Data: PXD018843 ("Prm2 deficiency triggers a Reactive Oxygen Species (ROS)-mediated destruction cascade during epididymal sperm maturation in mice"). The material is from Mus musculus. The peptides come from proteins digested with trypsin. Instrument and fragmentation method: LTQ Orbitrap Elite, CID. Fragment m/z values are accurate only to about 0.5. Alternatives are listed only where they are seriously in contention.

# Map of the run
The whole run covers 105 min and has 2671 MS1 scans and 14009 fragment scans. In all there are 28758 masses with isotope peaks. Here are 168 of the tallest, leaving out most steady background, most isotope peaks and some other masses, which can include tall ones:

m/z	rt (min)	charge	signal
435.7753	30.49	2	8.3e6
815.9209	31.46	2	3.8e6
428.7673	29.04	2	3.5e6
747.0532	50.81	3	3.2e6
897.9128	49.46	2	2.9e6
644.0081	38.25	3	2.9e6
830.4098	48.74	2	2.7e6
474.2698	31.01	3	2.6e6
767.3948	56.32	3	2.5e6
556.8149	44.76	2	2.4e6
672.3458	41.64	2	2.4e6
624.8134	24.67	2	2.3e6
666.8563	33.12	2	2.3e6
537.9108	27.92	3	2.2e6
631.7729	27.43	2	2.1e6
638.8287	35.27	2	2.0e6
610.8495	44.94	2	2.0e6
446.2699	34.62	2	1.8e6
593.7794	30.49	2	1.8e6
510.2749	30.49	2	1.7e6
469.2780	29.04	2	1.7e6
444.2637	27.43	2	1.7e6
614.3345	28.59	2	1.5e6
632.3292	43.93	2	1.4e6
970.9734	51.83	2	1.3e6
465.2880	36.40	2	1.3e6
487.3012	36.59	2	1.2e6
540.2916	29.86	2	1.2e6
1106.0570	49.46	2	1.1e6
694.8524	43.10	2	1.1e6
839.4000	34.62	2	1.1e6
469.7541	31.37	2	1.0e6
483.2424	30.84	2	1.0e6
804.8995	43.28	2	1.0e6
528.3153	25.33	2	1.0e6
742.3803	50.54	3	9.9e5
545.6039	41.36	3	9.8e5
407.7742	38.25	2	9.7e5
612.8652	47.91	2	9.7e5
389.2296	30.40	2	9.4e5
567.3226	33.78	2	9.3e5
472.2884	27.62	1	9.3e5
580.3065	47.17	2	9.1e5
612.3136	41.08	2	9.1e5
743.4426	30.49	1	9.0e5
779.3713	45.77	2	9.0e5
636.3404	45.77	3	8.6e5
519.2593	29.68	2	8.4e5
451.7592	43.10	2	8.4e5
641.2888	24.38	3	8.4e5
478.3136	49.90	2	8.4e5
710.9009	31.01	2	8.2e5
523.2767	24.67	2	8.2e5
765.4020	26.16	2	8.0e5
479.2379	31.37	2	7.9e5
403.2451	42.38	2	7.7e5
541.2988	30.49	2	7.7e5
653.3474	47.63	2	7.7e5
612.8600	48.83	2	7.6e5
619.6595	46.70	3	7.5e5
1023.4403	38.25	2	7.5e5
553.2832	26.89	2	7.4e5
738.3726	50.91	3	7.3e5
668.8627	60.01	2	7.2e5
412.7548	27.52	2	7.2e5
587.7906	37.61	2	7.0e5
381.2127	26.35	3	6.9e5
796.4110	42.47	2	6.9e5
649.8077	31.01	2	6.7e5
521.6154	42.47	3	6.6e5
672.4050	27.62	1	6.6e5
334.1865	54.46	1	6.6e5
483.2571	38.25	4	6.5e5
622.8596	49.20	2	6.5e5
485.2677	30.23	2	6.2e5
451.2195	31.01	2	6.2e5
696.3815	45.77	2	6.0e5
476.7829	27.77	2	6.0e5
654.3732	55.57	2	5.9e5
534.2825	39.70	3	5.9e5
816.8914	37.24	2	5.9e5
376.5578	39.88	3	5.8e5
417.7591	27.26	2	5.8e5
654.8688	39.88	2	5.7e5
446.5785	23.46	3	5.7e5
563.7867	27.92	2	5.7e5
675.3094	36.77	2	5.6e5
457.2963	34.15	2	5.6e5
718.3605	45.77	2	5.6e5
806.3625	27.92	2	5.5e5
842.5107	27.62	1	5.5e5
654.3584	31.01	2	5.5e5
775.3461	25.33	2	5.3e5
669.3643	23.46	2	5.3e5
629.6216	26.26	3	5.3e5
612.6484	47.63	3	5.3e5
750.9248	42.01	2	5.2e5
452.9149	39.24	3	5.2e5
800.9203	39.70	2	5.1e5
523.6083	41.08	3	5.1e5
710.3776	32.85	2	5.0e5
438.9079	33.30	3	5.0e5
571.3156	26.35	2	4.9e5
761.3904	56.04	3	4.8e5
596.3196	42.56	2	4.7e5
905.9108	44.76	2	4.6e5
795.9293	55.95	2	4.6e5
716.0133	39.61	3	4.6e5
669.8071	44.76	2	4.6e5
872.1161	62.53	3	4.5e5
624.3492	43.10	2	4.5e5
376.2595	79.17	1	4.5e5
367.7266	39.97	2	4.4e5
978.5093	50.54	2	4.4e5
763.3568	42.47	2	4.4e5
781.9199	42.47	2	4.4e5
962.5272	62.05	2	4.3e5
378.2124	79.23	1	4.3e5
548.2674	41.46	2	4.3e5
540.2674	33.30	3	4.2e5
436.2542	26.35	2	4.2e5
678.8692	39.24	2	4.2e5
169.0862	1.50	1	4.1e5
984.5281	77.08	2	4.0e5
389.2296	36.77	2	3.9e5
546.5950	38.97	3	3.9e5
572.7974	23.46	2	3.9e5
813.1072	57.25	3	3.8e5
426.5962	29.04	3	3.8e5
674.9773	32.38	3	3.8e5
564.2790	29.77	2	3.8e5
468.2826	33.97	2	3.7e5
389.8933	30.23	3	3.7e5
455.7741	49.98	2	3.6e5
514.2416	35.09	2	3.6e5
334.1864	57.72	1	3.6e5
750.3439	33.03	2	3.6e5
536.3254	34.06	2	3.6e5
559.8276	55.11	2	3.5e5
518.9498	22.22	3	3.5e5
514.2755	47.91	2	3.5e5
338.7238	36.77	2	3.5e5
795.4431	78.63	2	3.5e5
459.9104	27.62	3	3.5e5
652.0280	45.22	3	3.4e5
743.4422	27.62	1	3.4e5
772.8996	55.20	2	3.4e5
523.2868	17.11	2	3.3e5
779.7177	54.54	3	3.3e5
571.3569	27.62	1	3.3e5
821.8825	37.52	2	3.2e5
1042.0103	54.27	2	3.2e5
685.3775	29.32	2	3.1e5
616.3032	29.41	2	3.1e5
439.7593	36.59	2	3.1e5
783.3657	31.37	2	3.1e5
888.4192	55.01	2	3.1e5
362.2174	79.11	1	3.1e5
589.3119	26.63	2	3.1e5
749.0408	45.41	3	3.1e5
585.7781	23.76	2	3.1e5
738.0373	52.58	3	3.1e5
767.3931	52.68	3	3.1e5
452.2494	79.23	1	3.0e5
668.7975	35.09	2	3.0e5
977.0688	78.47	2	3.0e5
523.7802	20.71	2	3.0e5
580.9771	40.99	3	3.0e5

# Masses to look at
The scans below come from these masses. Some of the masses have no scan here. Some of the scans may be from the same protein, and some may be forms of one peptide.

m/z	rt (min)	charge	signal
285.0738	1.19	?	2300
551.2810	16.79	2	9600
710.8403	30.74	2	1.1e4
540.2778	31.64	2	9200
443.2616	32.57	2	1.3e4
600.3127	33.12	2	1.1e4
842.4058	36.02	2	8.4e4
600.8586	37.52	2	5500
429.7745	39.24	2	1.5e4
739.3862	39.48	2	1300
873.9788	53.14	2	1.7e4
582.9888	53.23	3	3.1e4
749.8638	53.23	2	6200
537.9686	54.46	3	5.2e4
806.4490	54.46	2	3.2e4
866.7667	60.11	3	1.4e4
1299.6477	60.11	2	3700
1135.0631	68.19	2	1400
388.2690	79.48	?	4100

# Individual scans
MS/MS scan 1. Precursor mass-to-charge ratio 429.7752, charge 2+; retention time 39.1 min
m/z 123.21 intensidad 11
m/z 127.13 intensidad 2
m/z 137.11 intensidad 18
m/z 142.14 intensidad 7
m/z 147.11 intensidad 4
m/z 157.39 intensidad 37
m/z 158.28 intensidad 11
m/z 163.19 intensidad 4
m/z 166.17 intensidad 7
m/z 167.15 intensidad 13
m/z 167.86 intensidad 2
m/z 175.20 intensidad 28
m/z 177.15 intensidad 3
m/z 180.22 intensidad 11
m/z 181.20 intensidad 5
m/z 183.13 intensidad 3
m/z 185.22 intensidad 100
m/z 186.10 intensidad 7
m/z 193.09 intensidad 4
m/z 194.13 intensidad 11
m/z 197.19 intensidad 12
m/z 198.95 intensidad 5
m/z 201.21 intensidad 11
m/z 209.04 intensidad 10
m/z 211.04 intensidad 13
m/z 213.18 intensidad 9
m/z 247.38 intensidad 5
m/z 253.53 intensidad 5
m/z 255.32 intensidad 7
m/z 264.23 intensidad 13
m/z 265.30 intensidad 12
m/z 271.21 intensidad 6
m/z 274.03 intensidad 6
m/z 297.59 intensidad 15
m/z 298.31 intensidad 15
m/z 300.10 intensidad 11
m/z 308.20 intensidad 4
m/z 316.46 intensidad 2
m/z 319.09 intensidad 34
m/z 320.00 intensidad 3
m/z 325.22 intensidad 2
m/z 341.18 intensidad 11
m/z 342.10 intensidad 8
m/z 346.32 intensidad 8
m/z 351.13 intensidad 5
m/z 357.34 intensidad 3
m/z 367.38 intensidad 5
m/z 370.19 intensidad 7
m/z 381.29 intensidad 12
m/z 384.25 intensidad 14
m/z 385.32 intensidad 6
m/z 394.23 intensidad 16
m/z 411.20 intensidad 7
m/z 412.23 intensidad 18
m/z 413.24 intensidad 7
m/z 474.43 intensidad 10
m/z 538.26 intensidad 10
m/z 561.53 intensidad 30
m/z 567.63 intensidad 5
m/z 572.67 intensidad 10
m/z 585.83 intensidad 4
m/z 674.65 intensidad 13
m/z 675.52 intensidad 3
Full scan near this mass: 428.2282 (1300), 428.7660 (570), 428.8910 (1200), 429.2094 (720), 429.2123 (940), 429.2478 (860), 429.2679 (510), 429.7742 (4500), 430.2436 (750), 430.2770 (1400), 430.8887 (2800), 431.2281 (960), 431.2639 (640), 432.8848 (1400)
Fragment ions: 175.20 -> y1 +R, 474.43 -> y4 +SIV, 561.53 -> y5 +S, 185.22 -> b2 +LA, 298.31 -> b3 +I, 385.32 -> b4 +S, 167.15 -> b2-H2O, 367.38 -> b4-H2O, 157.39 -> a2, 357.34 -> a4
Peptide matches:
#1 LAISSIVR 95%

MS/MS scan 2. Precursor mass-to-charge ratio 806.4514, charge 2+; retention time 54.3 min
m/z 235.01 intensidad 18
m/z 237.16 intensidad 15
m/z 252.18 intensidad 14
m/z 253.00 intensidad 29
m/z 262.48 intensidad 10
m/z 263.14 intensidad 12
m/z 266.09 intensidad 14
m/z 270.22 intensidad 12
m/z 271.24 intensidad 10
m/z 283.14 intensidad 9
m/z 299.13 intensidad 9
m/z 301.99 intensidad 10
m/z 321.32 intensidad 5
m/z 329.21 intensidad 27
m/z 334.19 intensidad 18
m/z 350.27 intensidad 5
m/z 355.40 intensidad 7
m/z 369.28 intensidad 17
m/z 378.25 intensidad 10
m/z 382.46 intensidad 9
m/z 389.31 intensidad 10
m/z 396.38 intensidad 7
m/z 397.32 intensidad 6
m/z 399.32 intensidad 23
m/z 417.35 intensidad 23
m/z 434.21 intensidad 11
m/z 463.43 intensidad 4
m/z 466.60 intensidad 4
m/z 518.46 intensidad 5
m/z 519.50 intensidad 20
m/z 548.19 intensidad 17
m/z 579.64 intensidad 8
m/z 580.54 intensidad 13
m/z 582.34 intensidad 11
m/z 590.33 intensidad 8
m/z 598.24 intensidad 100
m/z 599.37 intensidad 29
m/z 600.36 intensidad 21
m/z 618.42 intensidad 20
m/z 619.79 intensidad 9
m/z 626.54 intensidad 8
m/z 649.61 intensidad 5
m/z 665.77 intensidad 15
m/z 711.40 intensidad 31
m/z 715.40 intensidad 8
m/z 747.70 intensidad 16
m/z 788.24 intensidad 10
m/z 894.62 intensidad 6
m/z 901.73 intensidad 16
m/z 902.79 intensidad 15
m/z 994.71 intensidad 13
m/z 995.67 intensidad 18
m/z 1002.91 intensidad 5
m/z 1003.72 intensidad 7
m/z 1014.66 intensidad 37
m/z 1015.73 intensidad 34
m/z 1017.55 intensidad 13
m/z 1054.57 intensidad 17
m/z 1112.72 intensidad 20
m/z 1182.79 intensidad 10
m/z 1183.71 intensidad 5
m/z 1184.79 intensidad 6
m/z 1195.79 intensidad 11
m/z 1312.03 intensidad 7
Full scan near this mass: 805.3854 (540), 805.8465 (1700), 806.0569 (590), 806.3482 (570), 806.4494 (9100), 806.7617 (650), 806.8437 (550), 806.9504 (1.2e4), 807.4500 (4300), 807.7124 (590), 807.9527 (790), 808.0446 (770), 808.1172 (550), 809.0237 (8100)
Fragment ions: 329.21 -> y2 +FY, 598.24 -> y5 +PAT, 711.40 -> y6 +L, 994.71 -> y9 +PSV, 283.14 -> b3 +GKP, 519.50 -> b5 +HV, 618.42 -> b6 +V, 715.40 -> b7 +P, 1014.66 -> b10 +SVL, 1182.79 -> b12 +PA, 590.33 -> a6, 599.37 -> y5 13C, 1183.71 -> b12 13C
Peptide matches:
#1 GKPHVVPSVLPATFY 99%

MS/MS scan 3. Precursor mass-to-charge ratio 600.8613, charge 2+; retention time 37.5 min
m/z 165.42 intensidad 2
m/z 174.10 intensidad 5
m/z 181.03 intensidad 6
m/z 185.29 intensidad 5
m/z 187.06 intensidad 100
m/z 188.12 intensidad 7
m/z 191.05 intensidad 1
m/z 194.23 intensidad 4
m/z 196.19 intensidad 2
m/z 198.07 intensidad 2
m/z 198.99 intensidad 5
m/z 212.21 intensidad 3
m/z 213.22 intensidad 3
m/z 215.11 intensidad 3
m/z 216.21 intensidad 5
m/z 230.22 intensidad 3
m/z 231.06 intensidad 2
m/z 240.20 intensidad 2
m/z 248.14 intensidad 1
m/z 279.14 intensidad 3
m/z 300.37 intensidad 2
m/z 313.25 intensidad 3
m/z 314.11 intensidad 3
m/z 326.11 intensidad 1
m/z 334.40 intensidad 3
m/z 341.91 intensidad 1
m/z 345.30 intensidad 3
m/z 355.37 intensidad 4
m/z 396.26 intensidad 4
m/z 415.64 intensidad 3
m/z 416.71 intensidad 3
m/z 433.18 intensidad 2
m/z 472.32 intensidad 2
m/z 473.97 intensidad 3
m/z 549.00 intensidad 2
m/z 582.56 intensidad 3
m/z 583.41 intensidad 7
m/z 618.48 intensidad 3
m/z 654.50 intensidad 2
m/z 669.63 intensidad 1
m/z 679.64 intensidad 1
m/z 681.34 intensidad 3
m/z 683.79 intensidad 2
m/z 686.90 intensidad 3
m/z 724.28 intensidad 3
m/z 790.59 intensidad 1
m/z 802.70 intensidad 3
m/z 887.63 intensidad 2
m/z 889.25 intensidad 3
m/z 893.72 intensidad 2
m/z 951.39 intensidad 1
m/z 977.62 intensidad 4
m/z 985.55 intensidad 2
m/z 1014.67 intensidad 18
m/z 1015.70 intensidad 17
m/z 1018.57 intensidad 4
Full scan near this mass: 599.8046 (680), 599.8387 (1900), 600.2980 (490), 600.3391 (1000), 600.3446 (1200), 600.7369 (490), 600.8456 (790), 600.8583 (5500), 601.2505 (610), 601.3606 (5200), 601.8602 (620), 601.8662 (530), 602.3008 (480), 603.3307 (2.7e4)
Fragment ions: 187.06 -> y2 +PA, 583.41 -> y6, 618.48 -> b6, 802.70 -> b8 +PS, 1014.67 -> b10 +VL
Peptide matches:
#1 GKPHVVPSVLPA 40%

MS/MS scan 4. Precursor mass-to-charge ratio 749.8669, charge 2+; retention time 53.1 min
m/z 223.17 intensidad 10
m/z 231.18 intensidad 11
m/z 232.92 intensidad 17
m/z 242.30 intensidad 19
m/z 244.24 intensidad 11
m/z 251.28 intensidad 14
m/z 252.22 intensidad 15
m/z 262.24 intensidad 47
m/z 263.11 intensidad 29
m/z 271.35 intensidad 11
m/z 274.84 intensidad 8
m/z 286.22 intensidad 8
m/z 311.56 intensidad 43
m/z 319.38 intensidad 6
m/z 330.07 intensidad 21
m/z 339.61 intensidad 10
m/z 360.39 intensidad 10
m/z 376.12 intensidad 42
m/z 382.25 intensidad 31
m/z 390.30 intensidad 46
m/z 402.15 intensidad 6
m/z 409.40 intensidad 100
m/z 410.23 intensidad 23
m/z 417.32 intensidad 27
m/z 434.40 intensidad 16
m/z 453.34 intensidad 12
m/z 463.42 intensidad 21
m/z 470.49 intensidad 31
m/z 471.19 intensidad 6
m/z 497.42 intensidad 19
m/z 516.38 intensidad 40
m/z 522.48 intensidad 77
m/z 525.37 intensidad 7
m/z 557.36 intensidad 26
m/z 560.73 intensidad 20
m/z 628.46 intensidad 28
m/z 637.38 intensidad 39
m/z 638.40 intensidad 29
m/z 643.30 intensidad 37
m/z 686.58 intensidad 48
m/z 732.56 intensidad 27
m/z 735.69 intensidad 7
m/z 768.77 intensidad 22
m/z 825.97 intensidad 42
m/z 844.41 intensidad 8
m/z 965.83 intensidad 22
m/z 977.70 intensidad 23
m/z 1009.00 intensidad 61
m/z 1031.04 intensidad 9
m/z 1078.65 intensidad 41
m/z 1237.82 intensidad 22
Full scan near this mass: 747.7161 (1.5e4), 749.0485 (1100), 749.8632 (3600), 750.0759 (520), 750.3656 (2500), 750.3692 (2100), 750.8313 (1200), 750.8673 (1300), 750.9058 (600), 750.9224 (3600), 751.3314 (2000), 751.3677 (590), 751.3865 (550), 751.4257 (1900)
Fragment ions: 262.24 -> y2 +SR, 409.40 -> y3 +F, 522.48 -> y4 +L, 637.38 -> y5 +D, 376.12 -> y6 2+ +L, 965.83 -> y8 +SQ, 1078.65 -> y9 +L, 977.70 -> b9, 1237.82 -> b11 +LF, 244.24 -> y2-H2O, 516.38 -> b5-H2O, 844.41 -> b8-H2O, 732.56 -> y6-H2O or b7-NH3, 410.23 -> y3 13C
Peptide matches:
#1 ASDM(ox)LSQLDLFSR 99%

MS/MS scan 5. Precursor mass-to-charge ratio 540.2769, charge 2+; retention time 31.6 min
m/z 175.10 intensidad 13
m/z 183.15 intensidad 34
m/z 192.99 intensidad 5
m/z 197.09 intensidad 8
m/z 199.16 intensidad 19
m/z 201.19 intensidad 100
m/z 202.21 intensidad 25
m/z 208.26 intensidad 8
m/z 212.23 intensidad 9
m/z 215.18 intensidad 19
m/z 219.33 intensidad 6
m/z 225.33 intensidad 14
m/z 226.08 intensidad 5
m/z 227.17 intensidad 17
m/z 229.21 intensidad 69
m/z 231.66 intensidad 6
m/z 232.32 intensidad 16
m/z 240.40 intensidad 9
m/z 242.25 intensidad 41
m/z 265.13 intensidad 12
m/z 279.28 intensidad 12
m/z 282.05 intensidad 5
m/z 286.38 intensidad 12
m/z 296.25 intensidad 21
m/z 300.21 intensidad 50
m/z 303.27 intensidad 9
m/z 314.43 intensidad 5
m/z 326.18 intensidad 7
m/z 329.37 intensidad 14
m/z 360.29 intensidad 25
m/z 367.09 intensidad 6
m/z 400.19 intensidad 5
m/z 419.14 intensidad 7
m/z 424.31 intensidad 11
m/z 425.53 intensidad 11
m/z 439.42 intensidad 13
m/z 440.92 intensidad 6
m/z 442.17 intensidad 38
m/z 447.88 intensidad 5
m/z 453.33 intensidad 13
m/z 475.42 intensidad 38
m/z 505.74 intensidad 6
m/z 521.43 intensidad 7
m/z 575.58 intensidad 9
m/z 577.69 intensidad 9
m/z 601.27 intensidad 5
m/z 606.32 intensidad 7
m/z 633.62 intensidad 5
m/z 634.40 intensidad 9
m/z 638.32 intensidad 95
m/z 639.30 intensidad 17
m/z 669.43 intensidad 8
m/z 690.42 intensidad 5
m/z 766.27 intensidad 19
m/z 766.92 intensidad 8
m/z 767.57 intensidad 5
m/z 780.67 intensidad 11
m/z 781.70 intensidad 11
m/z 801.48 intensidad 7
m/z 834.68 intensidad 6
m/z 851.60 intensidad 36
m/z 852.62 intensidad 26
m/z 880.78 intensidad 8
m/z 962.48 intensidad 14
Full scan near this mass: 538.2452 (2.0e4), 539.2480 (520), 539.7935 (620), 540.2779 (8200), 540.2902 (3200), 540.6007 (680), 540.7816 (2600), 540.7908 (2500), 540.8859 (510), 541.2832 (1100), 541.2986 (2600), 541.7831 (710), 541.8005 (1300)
Fragment ions: 175.10 -> y1 +R, 232.32 -> y2 +G, 303.27 -> y3 +A, 360.29 -> y4 +G, 475.42 -> y5 +D, 638.32 -> y6 +Y, 766.27 -> y7 +Q, 201.19 -> b2 +LS, 314.43 -> b3 +L, 442.17 -> b4 +Q, 215.18 -> y2-NH3, 183.15 -> b2-H2O, 296.25 -> b3-H2O, 424.31 -> b4-H2O, 286.38 -> a3, 639.30 -> y6 13C
Peptide matches:
#1 LSLQYDGAGR 99%

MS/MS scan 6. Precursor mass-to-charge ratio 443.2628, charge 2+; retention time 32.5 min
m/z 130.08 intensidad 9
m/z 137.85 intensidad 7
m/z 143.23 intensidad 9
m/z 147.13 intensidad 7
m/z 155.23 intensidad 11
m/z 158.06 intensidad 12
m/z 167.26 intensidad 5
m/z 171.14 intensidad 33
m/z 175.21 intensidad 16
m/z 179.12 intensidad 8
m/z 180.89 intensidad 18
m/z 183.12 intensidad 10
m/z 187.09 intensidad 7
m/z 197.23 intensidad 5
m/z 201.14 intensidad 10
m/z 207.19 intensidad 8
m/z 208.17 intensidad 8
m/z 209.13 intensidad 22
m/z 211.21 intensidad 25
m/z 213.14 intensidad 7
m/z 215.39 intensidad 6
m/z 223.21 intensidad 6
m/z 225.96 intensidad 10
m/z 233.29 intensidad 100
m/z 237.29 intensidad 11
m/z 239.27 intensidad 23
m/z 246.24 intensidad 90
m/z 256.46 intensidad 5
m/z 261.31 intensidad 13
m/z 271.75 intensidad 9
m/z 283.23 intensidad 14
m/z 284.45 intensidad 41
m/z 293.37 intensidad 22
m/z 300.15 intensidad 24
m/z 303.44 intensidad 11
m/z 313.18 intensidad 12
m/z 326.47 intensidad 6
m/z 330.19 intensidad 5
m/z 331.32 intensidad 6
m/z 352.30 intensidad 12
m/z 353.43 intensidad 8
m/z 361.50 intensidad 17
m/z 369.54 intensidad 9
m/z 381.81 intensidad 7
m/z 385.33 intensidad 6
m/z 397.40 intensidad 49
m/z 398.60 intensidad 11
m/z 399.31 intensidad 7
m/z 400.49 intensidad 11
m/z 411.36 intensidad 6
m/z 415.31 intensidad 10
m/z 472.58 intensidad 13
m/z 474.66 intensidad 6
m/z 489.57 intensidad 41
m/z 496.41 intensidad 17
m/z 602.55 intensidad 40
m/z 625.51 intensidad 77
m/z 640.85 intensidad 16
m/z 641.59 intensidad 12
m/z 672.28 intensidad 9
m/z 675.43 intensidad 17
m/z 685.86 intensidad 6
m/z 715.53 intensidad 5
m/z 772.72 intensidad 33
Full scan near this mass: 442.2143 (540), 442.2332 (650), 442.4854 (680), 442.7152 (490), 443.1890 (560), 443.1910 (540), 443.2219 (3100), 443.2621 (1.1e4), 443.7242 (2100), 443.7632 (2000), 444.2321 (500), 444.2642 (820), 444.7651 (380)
Fragment ions: 175.21 -> y1 +R, 246.24 -> y2 +A, 361.50 -> y3 +D, 489.57 -> y4 +Q, 602.55 -> y5 +L, 715.53 -> y6 +L, 772.72 -> y7 +G, 171.14 -> b2 +LG, 284.45 -> b3 +L, 397.40 -> b4 +L, 143.23 -> a2, 256.46 -> a3, 398.60 -> b4 13C
Peptide matches:
#1 LGLLQDAR 99%

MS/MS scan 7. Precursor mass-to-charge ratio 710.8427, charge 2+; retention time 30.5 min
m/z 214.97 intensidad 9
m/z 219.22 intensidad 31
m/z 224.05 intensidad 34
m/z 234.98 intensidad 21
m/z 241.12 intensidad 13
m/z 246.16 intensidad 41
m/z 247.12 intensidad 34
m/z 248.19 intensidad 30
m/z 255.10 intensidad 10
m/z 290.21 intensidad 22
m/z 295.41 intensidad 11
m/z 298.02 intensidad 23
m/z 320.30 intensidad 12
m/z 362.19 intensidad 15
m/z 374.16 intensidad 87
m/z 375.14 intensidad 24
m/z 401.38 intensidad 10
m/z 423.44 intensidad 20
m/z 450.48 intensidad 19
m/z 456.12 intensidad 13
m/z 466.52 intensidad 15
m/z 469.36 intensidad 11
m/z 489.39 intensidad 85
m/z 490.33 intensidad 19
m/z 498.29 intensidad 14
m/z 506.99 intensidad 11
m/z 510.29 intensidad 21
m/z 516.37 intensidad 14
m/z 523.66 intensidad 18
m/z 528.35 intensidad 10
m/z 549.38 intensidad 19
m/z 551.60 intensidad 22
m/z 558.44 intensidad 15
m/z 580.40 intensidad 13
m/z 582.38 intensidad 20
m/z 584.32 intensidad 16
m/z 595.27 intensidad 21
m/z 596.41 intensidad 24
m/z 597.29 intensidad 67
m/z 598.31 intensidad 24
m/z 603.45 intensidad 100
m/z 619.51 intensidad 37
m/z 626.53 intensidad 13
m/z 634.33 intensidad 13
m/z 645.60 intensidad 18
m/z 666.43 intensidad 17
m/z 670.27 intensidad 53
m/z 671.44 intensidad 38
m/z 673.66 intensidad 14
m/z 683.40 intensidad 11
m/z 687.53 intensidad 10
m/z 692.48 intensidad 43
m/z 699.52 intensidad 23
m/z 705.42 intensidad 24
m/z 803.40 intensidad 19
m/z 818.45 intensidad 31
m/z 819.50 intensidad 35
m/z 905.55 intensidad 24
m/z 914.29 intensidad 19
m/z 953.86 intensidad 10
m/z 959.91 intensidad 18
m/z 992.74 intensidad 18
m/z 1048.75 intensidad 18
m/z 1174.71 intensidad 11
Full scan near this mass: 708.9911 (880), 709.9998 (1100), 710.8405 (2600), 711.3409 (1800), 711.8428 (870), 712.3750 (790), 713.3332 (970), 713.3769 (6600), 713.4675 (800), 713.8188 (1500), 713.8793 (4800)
Fragment ions: 246.16 -> y2 +AR, 374.16 -> y3 +Q, 489.39 -> y4 +D, 705.42 -> y6 +SE, 818.45 -> y7 +I, 466.52 -> y8 2+ +L, 1174.71 -> y10 +DQ, 362.19 -> b3 +M(ox)VD, 603.45 -> b5 +QL, 803.40 -> b7 +IS, 219.22 -> a2, 375.14 -> y3 13C
Peptide matches:
#1 M(ox)VDQLISEDQAR 99%

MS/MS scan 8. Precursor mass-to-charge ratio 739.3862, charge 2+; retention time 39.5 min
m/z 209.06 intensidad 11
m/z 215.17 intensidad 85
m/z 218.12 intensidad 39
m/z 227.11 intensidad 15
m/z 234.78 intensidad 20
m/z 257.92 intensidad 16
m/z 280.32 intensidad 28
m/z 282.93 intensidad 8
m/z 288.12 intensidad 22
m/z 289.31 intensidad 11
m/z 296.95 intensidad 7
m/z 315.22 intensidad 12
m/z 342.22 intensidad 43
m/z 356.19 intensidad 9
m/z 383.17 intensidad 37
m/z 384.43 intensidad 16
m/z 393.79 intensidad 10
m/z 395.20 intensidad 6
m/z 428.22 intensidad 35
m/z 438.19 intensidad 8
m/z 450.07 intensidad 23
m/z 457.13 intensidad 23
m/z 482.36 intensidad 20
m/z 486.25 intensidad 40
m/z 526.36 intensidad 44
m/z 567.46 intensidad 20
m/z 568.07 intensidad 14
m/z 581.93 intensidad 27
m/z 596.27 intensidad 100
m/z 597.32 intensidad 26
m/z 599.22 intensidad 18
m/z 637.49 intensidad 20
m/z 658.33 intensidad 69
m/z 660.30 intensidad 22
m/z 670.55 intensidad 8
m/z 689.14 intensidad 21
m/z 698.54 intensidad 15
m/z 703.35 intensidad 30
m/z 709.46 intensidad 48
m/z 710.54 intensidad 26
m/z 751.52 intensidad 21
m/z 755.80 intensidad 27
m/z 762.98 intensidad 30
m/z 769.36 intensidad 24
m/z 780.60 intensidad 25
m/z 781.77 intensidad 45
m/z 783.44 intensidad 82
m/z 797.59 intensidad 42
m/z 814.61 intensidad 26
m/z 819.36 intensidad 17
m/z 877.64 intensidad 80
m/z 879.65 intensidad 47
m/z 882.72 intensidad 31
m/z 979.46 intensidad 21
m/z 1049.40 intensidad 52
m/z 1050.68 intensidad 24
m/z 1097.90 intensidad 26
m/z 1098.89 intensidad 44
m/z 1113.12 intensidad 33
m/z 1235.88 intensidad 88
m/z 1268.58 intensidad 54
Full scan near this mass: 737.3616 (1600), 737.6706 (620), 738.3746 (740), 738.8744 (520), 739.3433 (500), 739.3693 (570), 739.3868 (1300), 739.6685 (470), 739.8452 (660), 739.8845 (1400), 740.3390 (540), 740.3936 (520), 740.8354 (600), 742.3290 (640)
Fragment ions: 596.27 -> y5, 709.46 -> y6 +L, 780.60 -> y7 +A, 879.65 -> y8 +V, 1049.40 -> y10 +GL, 1235.88 -> y12 +GE, 486.25 -> b5, 599.22 -> b6 +L, 698.54 -> b7 +V, 769.36 -> b8 +A, 882.72 -> b9 +L, 1097.90 -> b11 +SQ, 751.52 -> b8-H2O, 215.17 -> a2, 597.32 -> y5 13C, 710.54 -> y6 13C
Peptide matches:
#1 IEGEGLVALSQSM(ox)K 99%

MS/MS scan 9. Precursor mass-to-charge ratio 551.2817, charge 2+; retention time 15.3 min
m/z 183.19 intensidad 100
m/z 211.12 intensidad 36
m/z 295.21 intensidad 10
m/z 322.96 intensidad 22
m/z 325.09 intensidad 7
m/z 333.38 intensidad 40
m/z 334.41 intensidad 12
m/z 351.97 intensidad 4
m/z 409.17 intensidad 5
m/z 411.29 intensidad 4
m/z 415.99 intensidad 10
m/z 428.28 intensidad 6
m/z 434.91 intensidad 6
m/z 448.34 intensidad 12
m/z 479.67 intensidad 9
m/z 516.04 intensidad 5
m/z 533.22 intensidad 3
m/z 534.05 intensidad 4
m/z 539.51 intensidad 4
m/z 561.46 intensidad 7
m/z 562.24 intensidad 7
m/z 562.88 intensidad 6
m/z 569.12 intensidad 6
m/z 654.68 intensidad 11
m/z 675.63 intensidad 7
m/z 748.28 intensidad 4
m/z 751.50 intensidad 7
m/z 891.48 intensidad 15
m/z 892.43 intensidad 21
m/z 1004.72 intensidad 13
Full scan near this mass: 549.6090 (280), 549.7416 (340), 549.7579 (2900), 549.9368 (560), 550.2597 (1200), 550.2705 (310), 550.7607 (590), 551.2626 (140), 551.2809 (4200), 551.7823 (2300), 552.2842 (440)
Fragment ions: 333.38 -> y3 +SAR, 448.34 -> y4 +D, 561.46 -> y5 +L, 675.63 -> y6 +N, 891.48 -> y8 +SE, 1004.72 -> y9 +I, 211.12 -> b2 +PI, 654.68 -> b6, 409.17 -> b4-H2O, 751.50 -> b7-H2O, 183.19 -> a2
Peptide matches:
#1 PISENLDSAR 99%

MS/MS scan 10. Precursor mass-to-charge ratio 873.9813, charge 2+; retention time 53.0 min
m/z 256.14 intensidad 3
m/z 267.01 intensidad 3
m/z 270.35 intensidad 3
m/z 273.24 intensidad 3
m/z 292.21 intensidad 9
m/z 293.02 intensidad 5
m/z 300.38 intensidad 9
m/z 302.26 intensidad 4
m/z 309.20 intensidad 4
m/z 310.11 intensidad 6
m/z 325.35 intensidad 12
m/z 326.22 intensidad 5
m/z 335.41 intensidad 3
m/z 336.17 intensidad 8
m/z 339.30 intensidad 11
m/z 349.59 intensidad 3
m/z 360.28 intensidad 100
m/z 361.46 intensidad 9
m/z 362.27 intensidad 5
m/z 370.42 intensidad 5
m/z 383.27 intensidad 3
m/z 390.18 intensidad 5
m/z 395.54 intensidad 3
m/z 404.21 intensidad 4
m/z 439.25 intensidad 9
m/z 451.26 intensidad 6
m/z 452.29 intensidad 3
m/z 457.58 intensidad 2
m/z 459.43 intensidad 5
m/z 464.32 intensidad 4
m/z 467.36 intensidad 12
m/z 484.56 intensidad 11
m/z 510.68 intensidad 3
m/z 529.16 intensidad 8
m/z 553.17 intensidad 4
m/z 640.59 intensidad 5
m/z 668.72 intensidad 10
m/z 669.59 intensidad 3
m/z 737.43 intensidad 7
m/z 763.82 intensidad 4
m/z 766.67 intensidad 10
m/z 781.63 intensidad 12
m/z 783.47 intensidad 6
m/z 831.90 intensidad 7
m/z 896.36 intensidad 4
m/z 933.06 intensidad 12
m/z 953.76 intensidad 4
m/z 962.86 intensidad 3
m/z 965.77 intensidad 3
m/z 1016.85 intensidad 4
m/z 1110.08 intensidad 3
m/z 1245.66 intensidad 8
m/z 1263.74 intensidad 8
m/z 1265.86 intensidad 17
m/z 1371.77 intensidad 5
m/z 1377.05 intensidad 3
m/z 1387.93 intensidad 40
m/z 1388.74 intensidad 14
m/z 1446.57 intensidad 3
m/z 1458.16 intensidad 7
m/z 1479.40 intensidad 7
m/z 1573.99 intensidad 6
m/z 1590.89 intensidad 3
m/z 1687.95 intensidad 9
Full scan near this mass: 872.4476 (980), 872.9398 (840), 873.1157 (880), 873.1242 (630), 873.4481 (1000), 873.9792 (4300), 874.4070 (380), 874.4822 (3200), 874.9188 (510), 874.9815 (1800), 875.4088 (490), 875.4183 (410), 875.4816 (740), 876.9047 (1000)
Fragment ions: 360.28 -> y4, 766.67 -> y7 +QYD, 1263.74 -> y12, 1377.05 -> y13 +L, 1590.89 -> y15 +LT, 270.35 -> b2 +RL, 484.56 -> b4 +TL, 668.72 -> b6 +PS, 781.63 -> b7 +L, 1387.93 -> b12, 1245.66 -> y12-H2O, 1573.99 -> y15-NH3, 467.36 -> b4-NH3, 763.82 -> b7-H2O, 640.59 -> a6, 953.76 -> a9, 361.46 -> y4 13C, 669.59 -> b6 13C, 1388.74 -> b12 13C
Peptide matches:
#1 RLTLPSLSLQYDGAGR 99%

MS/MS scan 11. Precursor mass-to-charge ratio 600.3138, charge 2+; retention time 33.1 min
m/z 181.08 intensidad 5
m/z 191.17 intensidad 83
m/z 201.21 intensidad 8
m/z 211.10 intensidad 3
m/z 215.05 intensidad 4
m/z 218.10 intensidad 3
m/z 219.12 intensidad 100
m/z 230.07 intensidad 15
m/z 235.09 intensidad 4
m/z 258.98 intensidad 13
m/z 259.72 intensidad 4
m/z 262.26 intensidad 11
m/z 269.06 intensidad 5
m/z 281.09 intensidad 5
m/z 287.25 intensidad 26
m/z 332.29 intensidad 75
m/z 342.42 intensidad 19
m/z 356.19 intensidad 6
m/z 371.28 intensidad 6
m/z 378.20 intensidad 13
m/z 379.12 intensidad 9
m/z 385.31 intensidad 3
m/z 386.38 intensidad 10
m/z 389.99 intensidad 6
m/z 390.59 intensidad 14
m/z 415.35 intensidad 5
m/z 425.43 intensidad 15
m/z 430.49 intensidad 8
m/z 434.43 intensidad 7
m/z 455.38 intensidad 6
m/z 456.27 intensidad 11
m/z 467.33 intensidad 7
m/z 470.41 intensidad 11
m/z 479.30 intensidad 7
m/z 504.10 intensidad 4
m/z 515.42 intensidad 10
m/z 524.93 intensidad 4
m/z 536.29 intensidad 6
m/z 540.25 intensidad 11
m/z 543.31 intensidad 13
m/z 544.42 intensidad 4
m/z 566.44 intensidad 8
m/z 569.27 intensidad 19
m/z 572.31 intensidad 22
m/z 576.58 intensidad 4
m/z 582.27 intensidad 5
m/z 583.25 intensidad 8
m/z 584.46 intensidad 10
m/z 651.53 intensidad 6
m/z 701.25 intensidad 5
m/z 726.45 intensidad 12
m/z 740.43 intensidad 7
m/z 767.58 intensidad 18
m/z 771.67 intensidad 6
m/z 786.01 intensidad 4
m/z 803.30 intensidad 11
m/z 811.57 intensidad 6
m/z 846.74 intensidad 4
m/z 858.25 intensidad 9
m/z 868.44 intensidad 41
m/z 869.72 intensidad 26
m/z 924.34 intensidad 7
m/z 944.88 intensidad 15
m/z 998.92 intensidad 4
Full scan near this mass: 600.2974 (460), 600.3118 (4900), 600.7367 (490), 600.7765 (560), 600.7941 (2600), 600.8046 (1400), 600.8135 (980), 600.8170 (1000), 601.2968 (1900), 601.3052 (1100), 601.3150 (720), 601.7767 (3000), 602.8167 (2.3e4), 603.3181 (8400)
Fragment ions: 262.26 -> y2 +SR, 386.38 -> y8 2+, 868.44 -> y9 +P, 219.12 -> b2 +AF, 332.29 -> b3 +L, 543.31 -> b5 +PN, 201.21 -> b2-H2O, 191.17 -> a2, 572.31 -> a6, 583.25 -> y6-NH3 or b6-NH3, 544.42 -> b5 13C
Peptide matches:
#1 AFLPNGPSPGSR 90%

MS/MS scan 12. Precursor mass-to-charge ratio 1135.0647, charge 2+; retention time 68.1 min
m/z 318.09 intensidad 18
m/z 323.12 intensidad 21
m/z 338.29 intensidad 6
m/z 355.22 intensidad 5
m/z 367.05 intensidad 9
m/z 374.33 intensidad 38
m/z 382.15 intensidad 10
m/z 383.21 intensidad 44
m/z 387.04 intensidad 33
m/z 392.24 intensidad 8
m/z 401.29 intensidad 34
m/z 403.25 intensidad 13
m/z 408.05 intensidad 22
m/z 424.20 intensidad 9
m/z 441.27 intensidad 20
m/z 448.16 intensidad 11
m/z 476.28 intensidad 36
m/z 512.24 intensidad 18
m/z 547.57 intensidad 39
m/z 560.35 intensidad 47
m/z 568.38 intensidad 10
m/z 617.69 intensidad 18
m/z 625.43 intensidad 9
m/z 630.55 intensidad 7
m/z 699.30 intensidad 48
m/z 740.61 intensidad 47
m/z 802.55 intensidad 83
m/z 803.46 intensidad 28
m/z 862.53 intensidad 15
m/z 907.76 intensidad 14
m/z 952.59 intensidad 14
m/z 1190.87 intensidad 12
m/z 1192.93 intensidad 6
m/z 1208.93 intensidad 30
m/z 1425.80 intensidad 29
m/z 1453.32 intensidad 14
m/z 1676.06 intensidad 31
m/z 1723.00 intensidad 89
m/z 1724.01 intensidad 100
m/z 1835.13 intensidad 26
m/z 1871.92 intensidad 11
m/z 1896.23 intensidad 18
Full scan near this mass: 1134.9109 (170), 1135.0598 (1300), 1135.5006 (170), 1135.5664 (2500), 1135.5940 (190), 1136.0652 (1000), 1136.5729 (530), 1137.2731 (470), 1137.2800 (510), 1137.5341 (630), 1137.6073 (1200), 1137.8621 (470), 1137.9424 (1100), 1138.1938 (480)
Fragment ions: 374.33 -> y3 +LNK, 560.35 -> y5 +GE, 802.55 -> y7 +LE, 1190.87 -> y11, 1723.00 -> y16, 318.09 -> b3 +M(ox)AV, 547.57 -> b5 +TQ, 1896.23 -> b18, 401.29 -> b4-H2O, 740.61 -> b7-H2O, 803.46 -> y7 13C, 1724.01 -> y16 13C
Peptide matches:
#1 M(ox)AVTQPNSSFFAGILEGELNK 90%

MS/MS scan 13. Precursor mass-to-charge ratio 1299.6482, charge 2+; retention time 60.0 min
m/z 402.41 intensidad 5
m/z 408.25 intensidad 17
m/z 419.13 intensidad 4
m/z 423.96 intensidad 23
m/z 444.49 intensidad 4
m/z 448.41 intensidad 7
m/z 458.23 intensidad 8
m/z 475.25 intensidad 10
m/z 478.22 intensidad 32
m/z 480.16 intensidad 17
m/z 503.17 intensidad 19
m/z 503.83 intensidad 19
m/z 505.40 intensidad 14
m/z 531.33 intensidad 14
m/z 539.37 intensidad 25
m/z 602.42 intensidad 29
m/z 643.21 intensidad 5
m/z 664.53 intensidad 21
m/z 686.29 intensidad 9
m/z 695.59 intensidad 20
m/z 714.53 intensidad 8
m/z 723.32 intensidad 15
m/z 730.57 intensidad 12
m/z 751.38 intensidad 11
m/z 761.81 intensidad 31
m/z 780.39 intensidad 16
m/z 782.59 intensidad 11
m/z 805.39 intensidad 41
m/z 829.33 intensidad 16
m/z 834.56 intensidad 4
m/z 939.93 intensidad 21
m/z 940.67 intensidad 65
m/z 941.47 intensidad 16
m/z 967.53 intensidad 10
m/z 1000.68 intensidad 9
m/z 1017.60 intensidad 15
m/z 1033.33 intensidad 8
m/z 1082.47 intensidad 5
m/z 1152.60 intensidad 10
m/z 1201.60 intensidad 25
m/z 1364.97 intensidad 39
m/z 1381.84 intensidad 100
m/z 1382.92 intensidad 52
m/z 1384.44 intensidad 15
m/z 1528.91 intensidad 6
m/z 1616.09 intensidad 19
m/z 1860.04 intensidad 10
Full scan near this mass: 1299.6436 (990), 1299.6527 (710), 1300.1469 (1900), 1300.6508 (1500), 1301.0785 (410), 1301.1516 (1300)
Fragment ions: 402.41 -> y3 +VQR, 602.42 -> y5 +VT, 730.57 -> y6 +Q, 940.67 -> y8 +PI, 643.21 -> y11 2+ +ETN, 1381.84 -> y12 +P, 1528.91 -> y13 +F, 1616.09 -> y14 +S, 419.13 -> b4, 1860.04 -> y16-NH3, 941.47 -> y8 13C, 1382.92 -> y12 13C
Peptide matches:
#1 FATVSTDFNSFPETNPIQVTVQR 90%

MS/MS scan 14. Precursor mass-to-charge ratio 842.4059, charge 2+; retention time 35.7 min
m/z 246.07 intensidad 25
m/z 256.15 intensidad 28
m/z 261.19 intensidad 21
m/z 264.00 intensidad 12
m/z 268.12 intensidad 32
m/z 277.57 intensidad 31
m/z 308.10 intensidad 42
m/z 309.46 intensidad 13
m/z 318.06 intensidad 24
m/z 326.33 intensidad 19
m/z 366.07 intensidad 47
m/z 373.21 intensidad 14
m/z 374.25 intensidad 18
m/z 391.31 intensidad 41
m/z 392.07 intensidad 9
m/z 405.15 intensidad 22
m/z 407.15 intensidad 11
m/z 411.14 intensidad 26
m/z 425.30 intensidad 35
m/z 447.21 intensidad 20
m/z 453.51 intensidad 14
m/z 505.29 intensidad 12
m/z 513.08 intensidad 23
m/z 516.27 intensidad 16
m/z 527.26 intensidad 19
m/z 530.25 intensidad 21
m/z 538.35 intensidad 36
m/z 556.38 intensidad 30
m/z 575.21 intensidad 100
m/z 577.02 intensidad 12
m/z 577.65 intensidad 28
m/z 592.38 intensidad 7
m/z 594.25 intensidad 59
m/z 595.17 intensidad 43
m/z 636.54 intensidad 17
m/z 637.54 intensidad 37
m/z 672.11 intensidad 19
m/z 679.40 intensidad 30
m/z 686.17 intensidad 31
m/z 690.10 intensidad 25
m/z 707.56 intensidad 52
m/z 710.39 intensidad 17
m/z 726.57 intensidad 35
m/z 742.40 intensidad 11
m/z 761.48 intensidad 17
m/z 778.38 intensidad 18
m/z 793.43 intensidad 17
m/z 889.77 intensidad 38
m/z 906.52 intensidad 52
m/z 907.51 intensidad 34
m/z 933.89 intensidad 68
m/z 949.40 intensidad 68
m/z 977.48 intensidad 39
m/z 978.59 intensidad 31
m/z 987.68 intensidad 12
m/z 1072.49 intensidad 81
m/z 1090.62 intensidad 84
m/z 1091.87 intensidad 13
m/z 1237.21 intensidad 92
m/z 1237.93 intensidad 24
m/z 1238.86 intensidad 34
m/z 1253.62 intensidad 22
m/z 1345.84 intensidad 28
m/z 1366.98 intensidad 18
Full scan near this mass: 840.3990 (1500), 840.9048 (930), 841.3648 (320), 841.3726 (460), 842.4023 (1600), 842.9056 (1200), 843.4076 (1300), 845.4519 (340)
Fragment ions: nothing assigned
Peptide matches: unknown

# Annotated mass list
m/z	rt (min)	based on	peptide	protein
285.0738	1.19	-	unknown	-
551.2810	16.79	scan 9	PISENLDSAR	Spaca1
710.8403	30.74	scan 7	M(ox)VDQLISEDQAR	Cimip4
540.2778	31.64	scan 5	LSLQYDGAGR	St6galnac2
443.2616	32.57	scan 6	LGLLQDAR	Igbp1b
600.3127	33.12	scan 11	AFLPNGPSPGSR	Plbd2
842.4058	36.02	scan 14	unknown	-
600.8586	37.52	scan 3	GKPHVVPSVLPA (only a guess)	St6galnac2, if the peptide is right
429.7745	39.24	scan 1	LAISSIVR	Tamm41
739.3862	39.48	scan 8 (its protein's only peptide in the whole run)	IEGEGLVALSQSM(ox)K	Lrrc34 (rests on one peptide)
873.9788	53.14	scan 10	RLTLPSLSLQYDGAGR	St6galnac2
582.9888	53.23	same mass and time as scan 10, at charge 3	RLTLPSLSLQYDGAGR	St6galnac2
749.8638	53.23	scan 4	ASDM(ox)LSQLDLFSR	Igbp1b
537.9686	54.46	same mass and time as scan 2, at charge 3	GKPHVVPSVLPATFY	St6galnac2
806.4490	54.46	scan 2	GKPHVVPSVLPATFY	St6galnac2
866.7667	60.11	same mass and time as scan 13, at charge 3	FATVSTDFNSFPETNPIQVTVQR	Fndc8
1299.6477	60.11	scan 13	FATVSTDFNSFPETNPIQVTVQR	Fndc8
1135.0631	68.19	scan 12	M(ox)AVTQPNSSFFAGILEGELNK	Fndc8
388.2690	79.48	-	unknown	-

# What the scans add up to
- Scans 2, 5 and 10: 3 peptides of Alpha-N-acetylgalactosaminide alpha-2,6-sialyltransferase 2 (St6galnac2, C0J8I2). These scans cover residues 234-248 and 266-281 of its 289 residues. Scan 3 may belong here too.
- Scans 4 and 6: 2 peptides of Immunoglobulin-binding protein 1b (Igbp1b, Q9QZ29). These scans cover residues 53-65 and 100-107 of its 343 residues.
- Scans 12 and 13: 2 peptides of Fibronectin type III domain-containing protein 8 (Fndc8, Q9D2H8). These scans cover residues 99-119 and 272-294 of its 321 residues.